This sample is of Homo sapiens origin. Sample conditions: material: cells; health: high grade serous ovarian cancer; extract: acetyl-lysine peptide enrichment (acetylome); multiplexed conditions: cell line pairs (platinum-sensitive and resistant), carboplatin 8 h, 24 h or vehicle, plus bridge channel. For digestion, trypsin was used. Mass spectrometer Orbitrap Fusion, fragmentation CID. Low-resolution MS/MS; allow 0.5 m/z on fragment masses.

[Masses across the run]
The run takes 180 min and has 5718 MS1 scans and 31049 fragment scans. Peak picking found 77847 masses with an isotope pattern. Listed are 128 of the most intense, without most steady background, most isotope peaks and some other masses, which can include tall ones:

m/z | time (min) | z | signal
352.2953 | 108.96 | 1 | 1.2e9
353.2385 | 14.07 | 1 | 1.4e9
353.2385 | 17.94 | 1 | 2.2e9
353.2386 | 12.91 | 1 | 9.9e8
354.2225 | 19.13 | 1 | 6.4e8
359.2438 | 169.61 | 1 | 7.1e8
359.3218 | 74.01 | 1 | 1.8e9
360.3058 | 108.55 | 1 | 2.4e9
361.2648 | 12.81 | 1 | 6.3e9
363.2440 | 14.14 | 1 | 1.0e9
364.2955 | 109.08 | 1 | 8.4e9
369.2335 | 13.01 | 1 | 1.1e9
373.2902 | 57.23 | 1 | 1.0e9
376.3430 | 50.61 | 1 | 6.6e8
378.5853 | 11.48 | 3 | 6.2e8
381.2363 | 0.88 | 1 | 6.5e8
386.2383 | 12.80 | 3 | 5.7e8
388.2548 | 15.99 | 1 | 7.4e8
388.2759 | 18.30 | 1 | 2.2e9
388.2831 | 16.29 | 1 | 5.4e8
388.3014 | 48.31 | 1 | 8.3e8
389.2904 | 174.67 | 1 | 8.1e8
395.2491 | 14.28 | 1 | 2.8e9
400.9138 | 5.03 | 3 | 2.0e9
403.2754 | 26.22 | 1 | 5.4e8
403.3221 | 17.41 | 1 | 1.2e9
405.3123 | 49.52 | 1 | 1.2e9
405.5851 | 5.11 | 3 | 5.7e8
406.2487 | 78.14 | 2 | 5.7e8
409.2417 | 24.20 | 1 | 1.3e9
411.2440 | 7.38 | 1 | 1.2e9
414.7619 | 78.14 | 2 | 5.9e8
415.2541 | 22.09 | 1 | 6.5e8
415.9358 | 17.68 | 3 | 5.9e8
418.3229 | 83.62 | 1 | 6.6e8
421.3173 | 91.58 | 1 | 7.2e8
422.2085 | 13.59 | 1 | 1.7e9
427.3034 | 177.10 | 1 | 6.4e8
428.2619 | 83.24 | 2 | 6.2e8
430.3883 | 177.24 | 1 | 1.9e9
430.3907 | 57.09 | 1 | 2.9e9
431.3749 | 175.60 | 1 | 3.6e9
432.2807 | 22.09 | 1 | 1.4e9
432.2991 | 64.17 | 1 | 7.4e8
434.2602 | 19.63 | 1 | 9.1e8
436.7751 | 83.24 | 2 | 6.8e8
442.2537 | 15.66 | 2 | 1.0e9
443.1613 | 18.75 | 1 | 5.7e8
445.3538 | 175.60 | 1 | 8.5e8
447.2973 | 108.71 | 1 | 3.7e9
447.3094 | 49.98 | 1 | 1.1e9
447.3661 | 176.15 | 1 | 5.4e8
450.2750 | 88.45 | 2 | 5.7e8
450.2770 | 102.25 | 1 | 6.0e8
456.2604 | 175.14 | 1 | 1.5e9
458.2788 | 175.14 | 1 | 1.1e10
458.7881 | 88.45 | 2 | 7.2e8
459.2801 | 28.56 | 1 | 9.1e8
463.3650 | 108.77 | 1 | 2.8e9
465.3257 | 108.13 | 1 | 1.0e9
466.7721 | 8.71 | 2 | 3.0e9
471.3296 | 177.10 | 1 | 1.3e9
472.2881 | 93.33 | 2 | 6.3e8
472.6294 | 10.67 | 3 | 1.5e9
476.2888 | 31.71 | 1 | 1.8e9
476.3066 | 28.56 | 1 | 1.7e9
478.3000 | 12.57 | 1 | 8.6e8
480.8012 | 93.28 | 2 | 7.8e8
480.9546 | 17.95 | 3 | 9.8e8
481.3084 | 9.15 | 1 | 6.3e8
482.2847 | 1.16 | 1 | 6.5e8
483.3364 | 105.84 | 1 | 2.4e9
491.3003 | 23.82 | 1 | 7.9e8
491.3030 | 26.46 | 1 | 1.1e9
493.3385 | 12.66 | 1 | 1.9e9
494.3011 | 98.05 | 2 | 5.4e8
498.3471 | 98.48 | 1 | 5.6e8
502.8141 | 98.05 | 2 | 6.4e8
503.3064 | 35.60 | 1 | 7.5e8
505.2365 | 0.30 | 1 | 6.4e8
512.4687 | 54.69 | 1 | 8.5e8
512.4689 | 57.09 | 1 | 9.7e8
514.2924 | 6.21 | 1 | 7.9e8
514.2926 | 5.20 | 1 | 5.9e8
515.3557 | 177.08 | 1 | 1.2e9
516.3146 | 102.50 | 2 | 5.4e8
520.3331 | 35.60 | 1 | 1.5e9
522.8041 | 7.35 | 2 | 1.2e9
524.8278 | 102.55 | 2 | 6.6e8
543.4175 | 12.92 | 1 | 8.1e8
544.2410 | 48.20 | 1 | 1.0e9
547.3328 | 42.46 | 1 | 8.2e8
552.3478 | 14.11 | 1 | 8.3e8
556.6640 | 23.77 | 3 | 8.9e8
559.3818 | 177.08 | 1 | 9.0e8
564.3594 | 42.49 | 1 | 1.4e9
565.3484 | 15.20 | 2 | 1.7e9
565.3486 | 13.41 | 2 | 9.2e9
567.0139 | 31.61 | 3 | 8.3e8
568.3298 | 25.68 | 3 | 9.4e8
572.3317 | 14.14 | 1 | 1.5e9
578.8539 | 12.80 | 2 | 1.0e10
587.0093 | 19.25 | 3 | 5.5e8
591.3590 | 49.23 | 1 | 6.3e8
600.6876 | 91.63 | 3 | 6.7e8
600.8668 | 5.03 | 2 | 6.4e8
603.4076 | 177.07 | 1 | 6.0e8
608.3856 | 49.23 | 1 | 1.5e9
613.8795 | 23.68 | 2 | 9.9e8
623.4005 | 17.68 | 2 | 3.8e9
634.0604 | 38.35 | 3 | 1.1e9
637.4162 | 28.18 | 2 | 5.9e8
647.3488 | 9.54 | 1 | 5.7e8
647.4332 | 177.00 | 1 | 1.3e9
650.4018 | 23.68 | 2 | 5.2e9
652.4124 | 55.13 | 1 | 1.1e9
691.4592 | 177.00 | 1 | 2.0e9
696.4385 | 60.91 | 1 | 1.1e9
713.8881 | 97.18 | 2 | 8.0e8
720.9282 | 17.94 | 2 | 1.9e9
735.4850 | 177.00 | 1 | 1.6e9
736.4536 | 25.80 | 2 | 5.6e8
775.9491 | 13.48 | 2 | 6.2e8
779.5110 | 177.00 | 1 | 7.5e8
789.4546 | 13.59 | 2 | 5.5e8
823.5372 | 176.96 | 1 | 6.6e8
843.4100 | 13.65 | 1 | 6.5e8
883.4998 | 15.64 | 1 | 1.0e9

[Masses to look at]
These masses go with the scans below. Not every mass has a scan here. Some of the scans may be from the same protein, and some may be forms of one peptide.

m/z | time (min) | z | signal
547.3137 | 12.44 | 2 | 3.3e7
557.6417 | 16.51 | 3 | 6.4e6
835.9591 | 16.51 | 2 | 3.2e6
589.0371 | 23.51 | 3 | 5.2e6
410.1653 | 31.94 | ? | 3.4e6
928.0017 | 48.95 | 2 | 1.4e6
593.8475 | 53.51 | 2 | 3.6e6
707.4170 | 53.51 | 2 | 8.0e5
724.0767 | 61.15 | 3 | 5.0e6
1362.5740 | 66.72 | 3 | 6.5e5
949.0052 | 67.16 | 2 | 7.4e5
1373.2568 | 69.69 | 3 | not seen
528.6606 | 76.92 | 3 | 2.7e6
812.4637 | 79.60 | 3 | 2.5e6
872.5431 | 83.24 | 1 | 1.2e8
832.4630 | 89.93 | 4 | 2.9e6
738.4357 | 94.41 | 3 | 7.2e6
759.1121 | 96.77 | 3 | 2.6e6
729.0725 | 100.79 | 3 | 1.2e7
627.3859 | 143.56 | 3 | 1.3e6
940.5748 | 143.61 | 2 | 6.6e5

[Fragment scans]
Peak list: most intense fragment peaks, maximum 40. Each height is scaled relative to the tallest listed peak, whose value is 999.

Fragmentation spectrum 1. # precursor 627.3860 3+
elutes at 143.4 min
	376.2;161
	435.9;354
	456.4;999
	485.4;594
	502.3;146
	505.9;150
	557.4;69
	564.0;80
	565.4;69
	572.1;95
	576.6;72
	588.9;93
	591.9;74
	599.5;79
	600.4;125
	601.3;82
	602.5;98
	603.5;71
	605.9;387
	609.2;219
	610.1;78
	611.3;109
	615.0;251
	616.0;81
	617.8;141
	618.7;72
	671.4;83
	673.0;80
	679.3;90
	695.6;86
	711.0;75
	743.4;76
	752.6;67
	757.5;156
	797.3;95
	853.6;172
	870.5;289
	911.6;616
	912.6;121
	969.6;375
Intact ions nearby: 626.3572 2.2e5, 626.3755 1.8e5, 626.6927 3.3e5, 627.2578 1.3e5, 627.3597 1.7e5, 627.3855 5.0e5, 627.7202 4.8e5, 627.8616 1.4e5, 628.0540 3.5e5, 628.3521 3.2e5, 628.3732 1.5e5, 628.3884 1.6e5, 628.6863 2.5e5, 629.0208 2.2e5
Plausible peptides:
* (tmt)-LDADLLVPASVK(ac)VLR 99%
Source protein: PH-interacting protein (PHIP, Q8WWQ0)
Annotation: b6²⁺ at 435.9, y8²⁺ at 456.4, b7²⁺ at 485.4, y9²⁺ at 505.9, y4 at 557.4, y6 at 743.4, b5 at 757.5, b14²⁺ at 853.6, b6 at 870.5, y8 at 911.6, y8 M+1 at 912.6, b7 at 969.6

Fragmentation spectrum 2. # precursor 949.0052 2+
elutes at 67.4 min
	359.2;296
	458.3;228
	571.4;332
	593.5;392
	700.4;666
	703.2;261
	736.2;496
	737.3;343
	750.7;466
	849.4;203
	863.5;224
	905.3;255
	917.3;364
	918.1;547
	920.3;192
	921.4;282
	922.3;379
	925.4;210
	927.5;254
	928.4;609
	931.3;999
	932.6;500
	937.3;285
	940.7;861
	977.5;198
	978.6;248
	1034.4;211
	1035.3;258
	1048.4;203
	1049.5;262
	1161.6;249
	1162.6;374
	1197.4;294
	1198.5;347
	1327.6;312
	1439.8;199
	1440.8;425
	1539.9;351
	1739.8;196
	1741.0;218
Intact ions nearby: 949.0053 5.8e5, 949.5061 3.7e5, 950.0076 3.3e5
Plausible peptides:
* (tmt)-EVLEYNAIGGK(ac)YNR 99%
Source protein: Farnesyl pyrophosphate synthase (FDPS, P14324)
Annotation: b1 at 359.2, b2 at 458.3, b3 at 571.4, b4 at 700.4, y6 at 736.2, y7 at 849.4, b5 at 863.5, y8 at 920.3, b6 at 977.5, y9 at 1034.4, b7 at 1048.4, b8 at 1161.6, y10 at 1197.4, y12 at 1439.8

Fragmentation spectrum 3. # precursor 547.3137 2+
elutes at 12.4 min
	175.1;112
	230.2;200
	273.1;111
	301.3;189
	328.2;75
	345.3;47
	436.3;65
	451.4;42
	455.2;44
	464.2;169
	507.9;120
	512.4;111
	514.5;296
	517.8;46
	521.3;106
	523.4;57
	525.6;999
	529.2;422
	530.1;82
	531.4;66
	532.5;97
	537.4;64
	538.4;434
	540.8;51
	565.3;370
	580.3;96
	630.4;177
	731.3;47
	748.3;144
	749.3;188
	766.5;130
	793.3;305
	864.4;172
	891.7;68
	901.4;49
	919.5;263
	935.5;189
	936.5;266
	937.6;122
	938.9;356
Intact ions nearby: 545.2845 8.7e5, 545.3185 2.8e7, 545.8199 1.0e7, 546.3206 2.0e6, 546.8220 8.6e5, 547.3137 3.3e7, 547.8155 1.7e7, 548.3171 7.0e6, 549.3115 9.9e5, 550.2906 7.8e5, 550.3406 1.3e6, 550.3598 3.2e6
Plausible peptides:
* (tmt)-AYTPSK(ac)R 99%
Source protein: PH-interacting protein (PHIP, Q8WWQ0)
Annotation: y1 at 175.1, a1 at 273.1, b1 at 301.3, y2-NH3 at 328.2, y2 at 345.3, a2 at 436.3, b2 at 464.2, y4 at 529.2, y4 M+1 at 530.1, a3 at 537.4, prec-H2O²⁺ at 538.4, b3 at 565.3, y5 at 630.4, b5-H2O at 731.3, b5 at 749.3, y6 at 793.3, b6-H2O at 901.4, b6 at 919.5

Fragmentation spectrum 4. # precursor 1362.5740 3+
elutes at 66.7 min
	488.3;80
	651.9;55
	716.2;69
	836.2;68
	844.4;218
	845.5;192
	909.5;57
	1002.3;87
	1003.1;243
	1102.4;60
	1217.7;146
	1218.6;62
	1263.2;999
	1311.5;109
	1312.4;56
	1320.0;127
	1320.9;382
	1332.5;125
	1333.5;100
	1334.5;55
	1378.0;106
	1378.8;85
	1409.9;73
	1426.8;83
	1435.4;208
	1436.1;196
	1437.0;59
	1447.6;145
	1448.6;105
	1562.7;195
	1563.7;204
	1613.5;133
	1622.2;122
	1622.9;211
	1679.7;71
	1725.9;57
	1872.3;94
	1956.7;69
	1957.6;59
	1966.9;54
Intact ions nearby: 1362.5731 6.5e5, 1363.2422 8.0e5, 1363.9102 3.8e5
Plausible peptides:
* (tmt)-EEIQDEEDDDDYVEEGEEEEEEEEGGLRGEK(ac)R 90%
Source protein: Acidic leucine-rich nuclear phosphoprotein 32 family member E (ANP32E, Q9BTT0)
Annotation: b2 at 488.3, b5 at 844.4, y15²⁺ at 909.5, y17²⁺ at 1002.3, b7 at 1102.4, b8 at 1217.7, b8 M+1 at 1218.6, y22-NH3²⁺ or y22-H2O²⁺ at 1311.5, b9 at 1332.5, b9 M+1 at 1333.5, y23²⁺ at 1378.0, y24²⁺ at 1435.4, b10 at 1447.6, b10 M+1 at 1448.6, b11 at 1562.7, b11 M+1 at 1563.7, b31²⁺ at 1956.7

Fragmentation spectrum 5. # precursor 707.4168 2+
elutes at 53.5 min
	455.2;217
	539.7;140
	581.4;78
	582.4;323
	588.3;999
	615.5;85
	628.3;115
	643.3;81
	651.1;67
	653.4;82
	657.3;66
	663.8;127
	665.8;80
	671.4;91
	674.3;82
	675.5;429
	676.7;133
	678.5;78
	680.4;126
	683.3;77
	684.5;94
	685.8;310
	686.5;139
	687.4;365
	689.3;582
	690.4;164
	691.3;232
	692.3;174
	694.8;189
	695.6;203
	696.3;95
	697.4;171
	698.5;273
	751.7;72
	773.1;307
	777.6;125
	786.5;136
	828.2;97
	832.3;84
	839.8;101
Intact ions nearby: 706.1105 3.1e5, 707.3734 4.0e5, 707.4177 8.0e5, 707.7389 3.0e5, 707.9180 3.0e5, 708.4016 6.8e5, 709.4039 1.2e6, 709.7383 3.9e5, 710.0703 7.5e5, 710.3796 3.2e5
Plausible peptides:
* (tmt)-EVQAEIGK(ac)LR 90%
Source protein: E3 ubiquitin-protein ligase BRE1B (RNF40, O75150)
Annotation: y5 at 628.3, b4 at 657.3, prec-H2O²⁺ at 698.5, y7 at 828.2

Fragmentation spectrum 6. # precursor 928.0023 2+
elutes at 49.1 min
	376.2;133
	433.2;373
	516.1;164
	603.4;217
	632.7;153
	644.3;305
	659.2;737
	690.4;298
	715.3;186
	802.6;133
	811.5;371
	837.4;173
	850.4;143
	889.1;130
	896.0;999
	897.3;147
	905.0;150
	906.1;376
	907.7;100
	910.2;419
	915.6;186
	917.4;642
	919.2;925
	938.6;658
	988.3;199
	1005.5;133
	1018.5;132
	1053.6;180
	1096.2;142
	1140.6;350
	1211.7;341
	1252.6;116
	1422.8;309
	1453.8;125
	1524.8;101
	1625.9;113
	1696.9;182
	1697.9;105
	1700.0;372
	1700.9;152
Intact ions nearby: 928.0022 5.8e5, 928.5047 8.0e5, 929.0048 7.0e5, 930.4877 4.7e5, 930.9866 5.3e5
Plausible peptides:
* (tmt)-TANQASDTFSGIGK(tmt) 99%
Source protein: Adipogenesis regulatory factor (ADIRF, Q15847)
Annotation: y1 at 376.2, y2 at 433.2, b3 at 516.1, y4 at 603.4, b4 at 644.3, y5 at 690.4, b5 at 715.3, b6 at 802.6, y6 at 837.4, b7 at 917.4, prec-H2O²⁺ at 919.2, y7 at 938.6, b8 at 1018.5, y8 at 1053.6, y9 at 1140.6, y10 at 1211.7, b10 at 1252.6, b12 at 1422.8, y12 at 1453.8, y13 at 1524.8

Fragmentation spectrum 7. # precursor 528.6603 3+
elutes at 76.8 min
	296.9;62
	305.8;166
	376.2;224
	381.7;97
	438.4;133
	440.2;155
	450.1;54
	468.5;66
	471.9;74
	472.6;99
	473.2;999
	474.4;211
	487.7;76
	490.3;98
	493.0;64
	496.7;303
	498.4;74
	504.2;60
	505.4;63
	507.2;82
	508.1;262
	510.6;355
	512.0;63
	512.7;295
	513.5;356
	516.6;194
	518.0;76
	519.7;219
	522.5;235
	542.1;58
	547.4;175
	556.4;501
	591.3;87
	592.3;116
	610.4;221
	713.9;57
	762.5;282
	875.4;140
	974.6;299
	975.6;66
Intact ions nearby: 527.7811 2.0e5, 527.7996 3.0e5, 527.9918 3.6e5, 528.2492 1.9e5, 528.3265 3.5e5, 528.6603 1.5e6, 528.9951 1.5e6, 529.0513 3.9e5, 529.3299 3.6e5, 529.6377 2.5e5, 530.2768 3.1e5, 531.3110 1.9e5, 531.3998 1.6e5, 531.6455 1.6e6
Plausible peptides:
* (tmt)-FGTINIVHPK(tmt) 99%
Source protein: Phosphoserine aminotransferase (PSAT1, Q9Y617)
Annotation: y3²⁺ at 305.8, y1 at 376.2, b5²⁺ at 381.7, b6²⁺ at 438.4, y2 at 473.2, y2 M+1 at 474.4, b7²⁺ at 487.7, a3 at 507.2, b8-H2O²⁺ at 547.4, b8²⁺ at 556.4, y3-H2O at 592.3, y3 at 610.4, b5 at 762.5, b6 at 875.4, b7 at 974.6, b7 M+1 at 975.6

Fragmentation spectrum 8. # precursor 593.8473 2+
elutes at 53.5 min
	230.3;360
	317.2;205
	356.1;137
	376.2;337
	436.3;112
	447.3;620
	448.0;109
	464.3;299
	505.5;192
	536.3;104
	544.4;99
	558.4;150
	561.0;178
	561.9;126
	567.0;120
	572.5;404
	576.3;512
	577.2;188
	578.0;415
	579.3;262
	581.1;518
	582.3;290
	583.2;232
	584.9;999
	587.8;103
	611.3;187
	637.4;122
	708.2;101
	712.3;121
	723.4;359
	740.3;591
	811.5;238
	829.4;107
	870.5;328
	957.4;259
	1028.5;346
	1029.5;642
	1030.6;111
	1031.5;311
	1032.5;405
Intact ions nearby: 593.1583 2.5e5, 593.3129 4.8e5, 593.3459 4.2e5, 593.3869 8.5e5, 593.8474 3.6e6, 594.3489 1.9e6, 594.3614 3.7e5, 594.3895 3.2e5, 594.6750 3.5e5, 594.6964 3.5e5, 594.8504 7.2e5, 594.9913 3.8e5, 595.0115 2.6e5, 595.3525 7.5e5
Plausible peptides: unknown

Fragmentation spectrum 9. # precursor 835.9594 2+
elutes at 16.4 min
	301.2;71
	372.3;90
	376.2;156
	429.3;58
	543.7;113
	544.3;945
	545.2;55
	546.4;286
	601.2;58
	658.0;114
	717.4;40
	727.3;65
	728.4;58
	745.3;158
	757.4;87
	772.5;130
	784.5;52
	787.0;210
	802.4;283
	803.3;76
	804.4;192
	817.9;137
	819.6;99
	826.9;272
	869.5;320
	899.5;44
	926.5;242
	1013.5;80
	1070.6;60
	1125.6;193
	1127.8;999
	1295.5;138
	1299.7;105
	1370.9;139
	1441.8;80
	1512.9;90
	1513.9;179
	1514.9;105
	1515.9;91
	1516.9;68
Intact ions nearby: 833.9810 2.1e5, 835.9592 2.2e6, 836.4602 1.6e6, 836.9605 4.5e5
Plausible peptides:
* (tmt)-AAGDGGSGPPEK(ac)K(tmt) 99%
Source protein: E3 ubiquitin-protein ligase BRE1B (RNF40, O75150)
Annotation: b1 at 301.2, b2 at 372.3, y1 at 376.2, b3 at 429.3, b4 at 544.3, b4 M+1 at 545.2, y2 at 546.4, b5 at 601.2, a7 at 717.4, b7-H2O at 727.3, b7 at 745.3, y4 at 772.5, b8-H2O at 784.5, b8 at 802.4, b8 M+1 at 803.3, prec-H2O²⁺ at 826.9, y5 at 869.5, b9 at 899.5, y6 at 926.5, y7 at 1013.5, y8 at 1070.6, b11 at 1125.6, y9 at 1127.8, b12 at 1295.5, y11 at 1299.7, y12 at 1370.9

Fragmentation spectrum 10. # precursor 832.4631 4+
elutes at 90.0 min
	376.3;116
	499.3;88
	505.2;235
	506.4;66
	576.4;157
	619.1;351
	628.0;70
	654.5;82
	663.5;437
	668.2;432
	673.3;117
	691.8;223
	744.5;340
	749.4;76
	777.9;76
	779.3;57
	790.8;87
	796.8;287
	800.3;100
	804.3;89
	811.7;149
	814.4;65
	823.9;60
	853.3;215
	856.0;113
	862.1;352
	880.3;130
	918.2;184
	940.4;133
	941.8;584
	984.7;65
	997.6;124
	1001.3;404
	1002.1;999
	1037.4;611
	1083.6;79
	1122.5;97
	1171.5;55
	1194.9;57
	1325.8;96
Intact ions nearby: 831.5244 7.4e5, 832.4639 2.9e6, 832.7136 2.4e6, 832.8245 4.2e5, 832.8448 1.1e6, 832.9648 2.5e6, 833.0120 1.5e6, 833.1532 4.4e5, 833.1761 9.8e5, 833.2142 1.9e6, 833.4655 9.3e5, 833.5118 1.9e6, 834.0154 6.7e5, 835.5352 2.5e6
Plausible peptides:
* (tmt)-SGVAEAPVGSK(ac)APSIDGK(tmt)EELDLAEK(tmt) 99%
Source protein: Bromodomain-containing protein 8 (BRD8, Q9H0E9)
Annotation: y1 at 376.3, b9²⁺ at 499.3, y2 at 505.2, y2 M+1 at 506.4, y3 at 576.4, b11²⁺ at 628.0, b12²⁺ at 663.5, y14³⁺ at 668.2, b5 at 673.3, y15³⁺ at 691.8, b6 at 744.5, y18³⁺ at 796.8, y5 or b20³⁺ at 804.3, y11²⁺ at 853.3, y20-H2O³⁺ at 856.0, y20³⁺ at 862.1, b22³⁺ at 880.3, b23³⁺ at 918.2, b8 at 940.4, b24³⁺ at 941.8, b25³⁺ at 984.7, b9 at 997.6, y14²⁺ at 1001.3, y15²⁺ at 1037.4, y16²⁺ at 1122.5, b12 at 1325.8

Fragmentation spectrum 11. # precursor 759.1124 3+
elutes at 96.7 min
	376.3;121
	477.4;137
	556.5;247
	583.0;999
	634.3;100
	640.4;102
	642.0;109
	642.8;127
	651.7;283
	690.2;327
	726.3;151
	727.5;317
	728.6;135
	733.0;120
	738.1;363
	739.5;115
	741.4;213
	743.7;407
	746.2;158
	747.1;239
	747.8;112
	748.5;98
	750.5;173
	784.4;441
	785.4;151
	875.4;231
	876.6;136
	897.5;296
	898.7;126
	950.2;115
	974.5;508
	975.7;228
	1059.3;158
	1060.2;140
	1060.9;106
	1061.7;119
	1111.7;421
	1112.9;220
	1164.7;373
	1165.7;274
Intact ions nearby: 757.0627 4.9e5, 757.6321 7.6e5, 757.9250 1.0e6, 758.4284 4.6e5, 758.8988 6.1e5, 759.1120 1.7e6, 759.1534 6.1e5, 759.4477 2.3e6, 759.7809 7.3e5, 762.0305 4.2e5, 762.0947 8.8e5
Relative to scan 7, this peptide measures about 691.36 Da heavier. Shared peaks include scan 7's b6, b7, b8²⁺ and y1. Moved by the same mass, divided by the ion's charge: that scan's y2 to 1164.7 (y8 here), y3²⁺ to 651.7 (y9²⁺ here).
Plausible peptides:
* (tmt)-FGTINIVHPK(ac)LGSYTK(tmt) 99%
Source protein: Phosphoserine aminotransferase (PSAT1, Q9Y617)
Annotation: y1 at 376.3, y2 at 477.4, b8²⁺ at 556.5, y8²⁺ at 583.0, y3 at 640.4, y9²⁺ at 651.7, b10²⁺ at 690.2, y4 at 727.5, y4 M+1 at 728.6, y11-H2O²⁺ at 748.5, y5 at 784.4, y5 M+1 at 785.4, b6 at 875.4, y6 at 897.5, y6 M+1 at 898.7, y15²⁺ at 950.2, b7 at 974.5, b7 M+1 at 975.7, b8 at 1111.7, b8 M+1 at 1112.9, y8 at 1164.7, y8 M+1 at 1165.7

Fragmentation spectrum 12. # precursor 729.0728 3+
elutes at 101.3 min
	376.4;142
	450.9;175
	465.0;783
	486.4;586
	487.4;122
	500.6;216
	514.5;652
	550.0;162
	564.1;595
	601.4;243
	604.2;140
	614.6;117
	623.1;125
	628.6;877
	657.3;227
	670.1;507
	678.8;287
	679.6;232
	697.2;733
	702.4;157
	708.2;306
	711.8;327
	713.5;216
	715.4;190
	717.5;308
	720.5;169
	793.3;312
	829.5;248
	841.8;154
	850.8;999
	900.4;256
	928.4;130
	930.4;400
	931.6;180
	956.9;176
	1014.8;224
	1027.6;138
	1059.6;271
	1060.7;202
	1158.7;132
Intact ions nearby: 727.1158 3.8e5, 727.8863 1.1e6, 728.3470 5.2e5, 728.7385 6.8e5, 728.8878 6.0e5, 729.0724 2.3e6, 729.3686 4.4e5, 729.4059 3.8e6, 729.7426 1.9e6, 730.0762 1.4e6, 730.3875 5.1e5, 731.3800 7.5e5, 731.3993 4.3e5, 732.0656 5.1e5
Plausible peptides:
* (tmt)-RGEK(ac)GEVVETVEDVIVR 99%
Source protein: Bromodomain-containing protein 8 (BRD8, Q9H0E9)
Annotation: b8³⁺ at 376.4, b6²⁺ at 465.0, y4 at 486.4, y4 M+1 at 487.4, b7²⁺ at 514.5, b8²⁺ at 564.1, y5 at 601.4, b9²⁺ at 628.6, b10²⁺ at 678.8, y13-H2O²⁺ or y6-NH3 at 713.5, b12²⁺ at 793.3, y7 at 829.5, b13²⁺ at 850.8, y16²⁺ or b14²⁺ at 900.4, b6 at 928.4, y8 at 930.4, y8 M+1 at 931.6, b15²⁺ at 956.9, b7 at 1027.6, y9 at 1059.6, y9 M+1 at 1060.7, y10 at 1158.7

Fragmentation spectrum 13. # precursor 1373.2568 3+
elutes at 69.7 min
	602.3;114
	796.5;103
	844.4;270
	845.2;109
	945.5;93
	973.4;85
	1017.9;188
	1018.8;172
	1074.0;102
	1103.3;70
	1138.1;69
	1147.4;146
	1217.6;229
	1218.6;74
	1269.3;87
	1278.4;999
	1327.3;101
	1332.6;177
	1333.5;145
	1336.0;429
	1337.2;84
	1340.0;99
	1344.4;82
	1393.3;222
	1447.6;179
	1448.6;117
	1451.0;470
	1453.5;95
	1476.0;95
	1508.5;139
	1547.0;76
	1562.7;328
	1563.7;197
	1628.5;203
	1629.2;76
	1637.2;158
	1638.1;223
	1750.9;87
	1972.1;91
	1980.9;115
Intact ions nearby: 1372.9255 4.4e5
Plausible peptides:
* (tmt)-EEIQDEEDDDDYVEEGEEEEEEEEGGLRGEK(tmt) as its M+1 isotope 75%
Source protein: Acidic leucine-rich nuclear phosphoprotein 32 family member E (ANP32E, Q9BTT0), if the peptide is right
Annotation: y9²⁺ at 602.3, b5 at 844.4, b5 M+1 at 845.2, y7 at 945.5, b6 at 973.4, y16²⁺ at 1017.9, y17-NH3²⁺ or y17-H2O²⁺ at 1074.0, y18-H2O²⁺ at 1138.1, y18²⁺ at 1147.4, b8 at 1217.6, b8 M+1 at 1218.6, y20-H2O²⁺ at 1269.3, y20²⁺ at 1278.4, b9 or y10 at 1332.6, y21²⁺ at 1336.0, y22²⁺ or b21²⁺ at 1393.3, b10 at 1447.6, b10 M+1 at 1448.6, y23²⁺ at 1451.0, y24²⁺ at 1508.5, b11 at 1562.7, b11 M+1 at 1563.7, y26²⁺ at 1637.2

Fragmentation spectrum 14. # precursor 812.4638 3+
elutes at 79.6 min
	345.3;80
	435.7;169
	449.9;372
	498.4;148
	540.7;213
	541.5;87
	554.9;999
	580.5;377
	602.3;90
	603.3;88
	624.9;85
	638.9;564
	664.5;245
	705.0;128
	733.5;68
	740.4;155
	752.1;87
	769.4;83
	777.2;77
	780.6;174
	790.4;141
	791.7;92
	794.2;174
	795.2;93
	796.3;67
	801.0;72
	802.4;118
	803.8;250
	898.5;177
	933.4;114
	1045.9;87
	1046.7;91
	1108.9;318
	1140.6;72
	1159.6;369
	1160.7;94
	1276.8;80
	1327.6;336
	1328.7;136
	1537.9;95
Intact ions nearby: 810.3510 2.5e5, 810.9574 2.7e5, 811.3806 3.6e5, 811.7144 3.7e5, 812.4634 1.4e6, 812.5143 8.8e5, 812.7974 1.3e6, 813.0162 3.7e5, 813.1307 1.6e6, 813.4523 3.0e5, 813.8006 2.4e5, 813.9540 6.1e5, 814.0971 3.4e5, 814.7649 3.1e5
Plausible peptides:
* (tmt)-DK(tmt)PVPLPAPEMTVK(ac)QER 99%
Source protein: Bromodomain-containing protein 8 (BRD8, Q9H0E9)
Annotation: b1 at 345.3, b4²⁺ at 449.9, b5²⁺ at 498.4, b6²⁺ at 554.9, y9²⁺ at 580.5, y4 at 602.3, b8²⁺ at 638.9, y11²⁺ at 664.5, b10²⁺ at 752.1, y13²⁺ at 769.4, y6 at 802.4, b4 at 898.5, y7 at 933.4, y16²⁺ at 1045.9, b6 at 1108.9, y9 at 1159.6, y9 M+1 at 1160.7, b8 at 1276.8, y11 at 1327.6, y11 M+1 at 1328.7, y13 at 1537.9

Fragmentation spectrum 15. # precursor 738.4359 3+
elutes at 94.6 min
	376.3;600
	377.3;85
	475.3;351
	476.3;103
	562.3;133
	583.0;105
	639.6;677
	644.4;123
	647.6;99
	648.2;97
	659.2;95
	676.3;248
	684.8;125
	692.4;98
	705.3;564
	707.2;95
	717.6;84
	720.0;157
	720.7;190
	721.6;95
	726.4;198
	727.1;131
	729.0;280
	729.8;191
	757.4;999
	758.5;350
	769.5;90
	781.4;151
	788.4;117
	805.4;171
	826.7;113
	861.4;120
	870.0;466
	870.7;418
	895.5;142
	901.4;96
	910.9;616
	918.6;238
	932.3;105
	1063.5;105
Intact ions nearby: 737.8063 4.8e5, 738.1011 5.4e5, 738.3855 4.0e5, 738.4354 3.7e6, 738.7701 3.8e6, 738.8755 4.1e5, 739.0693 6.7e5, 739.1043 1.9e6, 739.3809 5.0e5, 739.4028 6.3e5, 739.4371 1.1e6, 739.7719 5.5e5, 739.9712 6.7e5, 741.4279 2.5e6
Plausible peptides:
* (tmt)-ANASAIPGK(ac)TILENSVK(tmt) 99%
Source protein: PH-interacting protein (PHIP, Q8WWQ0)
Annotation: y1 at 376.3, y1 M+1 at 377.3, y2 at 475.3, y2 M+1 at 476.3, y3 at 562.3, b10-H2O²⁺ at 583.0, b11-H2O²⁺ at 639.6, b5 at 644.4, b11²⁺ at 648.2, y4 at 676.3, b12²⁺ at 705.3, y11²⁺ at 729.0, b6 at 757.4, b6 M+1 at 758.5, b13²⁺ at 769.5, y5-NH3 at 788.4, y5 at 805.4, b14²⁺ at 826.7, b15²⁺ at 870.0, y6 at 918.6

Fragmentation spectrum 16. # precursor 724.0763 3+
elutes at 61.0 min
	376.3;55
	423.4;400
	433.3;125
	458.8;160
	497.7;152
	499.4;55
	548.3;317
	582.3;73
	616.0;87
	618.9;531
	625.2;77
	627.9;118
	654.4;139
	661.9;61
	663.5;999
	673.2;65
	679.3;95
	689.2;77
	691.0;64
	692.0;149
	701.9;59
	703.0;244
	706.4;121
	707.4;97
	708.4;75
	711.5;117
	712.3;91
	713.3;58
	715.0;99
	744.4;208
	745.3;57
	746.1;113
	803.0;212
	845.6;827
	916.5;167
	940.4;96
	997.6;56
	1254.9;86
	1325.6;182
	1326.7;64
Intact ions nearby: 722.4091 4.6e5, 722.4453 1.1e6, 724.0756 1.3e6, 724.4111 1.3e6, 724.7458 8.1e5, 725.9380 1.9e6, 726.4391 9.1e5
Relative to scan 10, this peptide measures about 1156.62 Da lighter. The peaks in common include scan 10's b6, b8, b9, b9²⁺, b11²⁺, b12, b12²⁺ and y1. Shifted by that mass, divided by the ion's charge: that scan's y14²⁺ to 423.4 (y6²⁺ here), y15²⁺ to 458.8 (y7²⁺ here).
Plausible peptides:
* (tmt)-SGVAEAPVGSK(ac)APSIDGK(tmt) 99%
Source protein: Bromodomain-containing protein 8 (BRD8, Q9H0E9)
Annotation: y1 at 376.3, y6²⁺ at 423.4, y2 at 433.3, y7²⁺ at 458.8, b9²⁺ at 499.4, y3 at 548.3, y10²⁺ at 616.0, y17³⁺ or b11-H2O²⁺ at 618.9, b11²⁺ at 627.9, b12-H2O²⁺ at 654.4, b12²⁺ at 663.5, b5 at 673.2, b13-H2O²⁺ at 703.0, b6 at 744.4, b6 M+1 at 745.3, b15-H2O²⁺ at 803.0, y6 at 845.6, y7 at 916.5, b8 at 940.4, b9 at 997.6, b12 at 1325.6, b12 M+1 at 1326.7

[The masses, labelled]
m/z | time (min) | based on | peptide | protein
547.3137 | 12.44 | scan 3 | (tmt)-AYTPSK(ac)R | PHIP
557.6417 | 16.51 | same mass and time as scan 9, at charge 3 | (tmt)-AAGDGGSGPPEK(ac)K(tmt) | RNF40
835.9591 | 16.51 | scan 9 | (tmt)-AAGDGGSGPPEK(ac)K(tmt) | RNF40
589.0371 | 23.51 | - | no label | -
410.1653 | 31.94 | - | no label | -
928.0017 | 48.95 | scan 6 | (tmt)-TANQASDTFSGIGK(tmt) | ADIRF
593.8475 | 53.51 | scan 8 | no label | -
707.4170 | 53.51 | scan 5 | (tmt)-EVQAEIGK(ac)LR | RNF40
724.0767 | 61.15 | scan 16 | (tmt)-SGVAEAPVGSK(ac)APSIDGK(tmt) | BRD8
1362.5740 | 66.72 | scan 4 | (tmt)-EEIQDEEDDDDYVEEGEEEEEEEEGGLRGEK(ac)R | ANP32E
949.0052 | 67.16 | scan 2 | (tmt)-EVLEYNAIGGK(ac)YNR | FDPS
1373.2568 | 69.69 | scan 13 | (tmt)-EEIQDEEDDDDYVEEGEEEEEEEEGGLRGEK(tmt) as its M+1 isotope (uncertain) | ANP32E, if the peptide is right
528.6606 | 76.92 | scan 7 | (tmt)-FGTINIVHPK(tmt) | PSAT1
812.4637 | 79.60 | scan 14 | (tmt)-DK(tmt)PVPLPAPEMTVK(ac)QER | BRD8
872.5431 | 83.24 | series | likely a PEG-type polymer or detergent, one of a series 44.026 Da apart in neutral mass | -
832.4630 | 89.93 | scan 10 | (tmt)-SGVAEAPVGSK(ac)APSIDGK(tmt)EELDLAEK(tmt) | BRD8
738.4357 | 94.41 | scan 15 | (tmt)-ANASAIPGK(ac)TILENSVK(tmt) | PHIP
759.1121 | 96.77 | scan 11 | (tmt)-FGTINIVHPK(ac)LGSYTK(tmt) | PSAT1
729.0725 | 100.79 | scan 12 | (tmt)-RGEK(ac)GEVVETVEDVIVR | BRD8
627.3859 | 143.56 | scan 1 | (tmt)-LDADLLVPASVK(ac)VLR | PHIP
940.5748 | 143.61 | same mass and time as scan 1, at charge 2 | (tmt)-LDADLLVPASVK(ac)VLR | PHIP

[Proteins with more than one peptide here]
- Scans 1, 3 and 15: 3 peptides of PH-interacting protein (PHIP, Q8WWQ0). These scans cover residues 1394-1400, 1534-1550 and 1725-1739 of its 1821 residues.
- Scans 5 and 9: 2 peptides of E3 ubiquitin-protein ligase BRE1B (RNF40, O75150). These scans cover residues 9-21 and 510-519 of its 1001 residues.
- Scans 7 and 11: 2 peptides of Phosphoserine aminotransferase (PSAT1, Q9Y617). These scans cover residues 118-133 of its 370 residues.
- Scans 10, 12, 14 and 16: 4 peptides of Bromodomain-containing protein 8 (BRD8, Q9H0E9). These scans cover residues 82-98, 374-399 and 468-484 of its 1235 residues.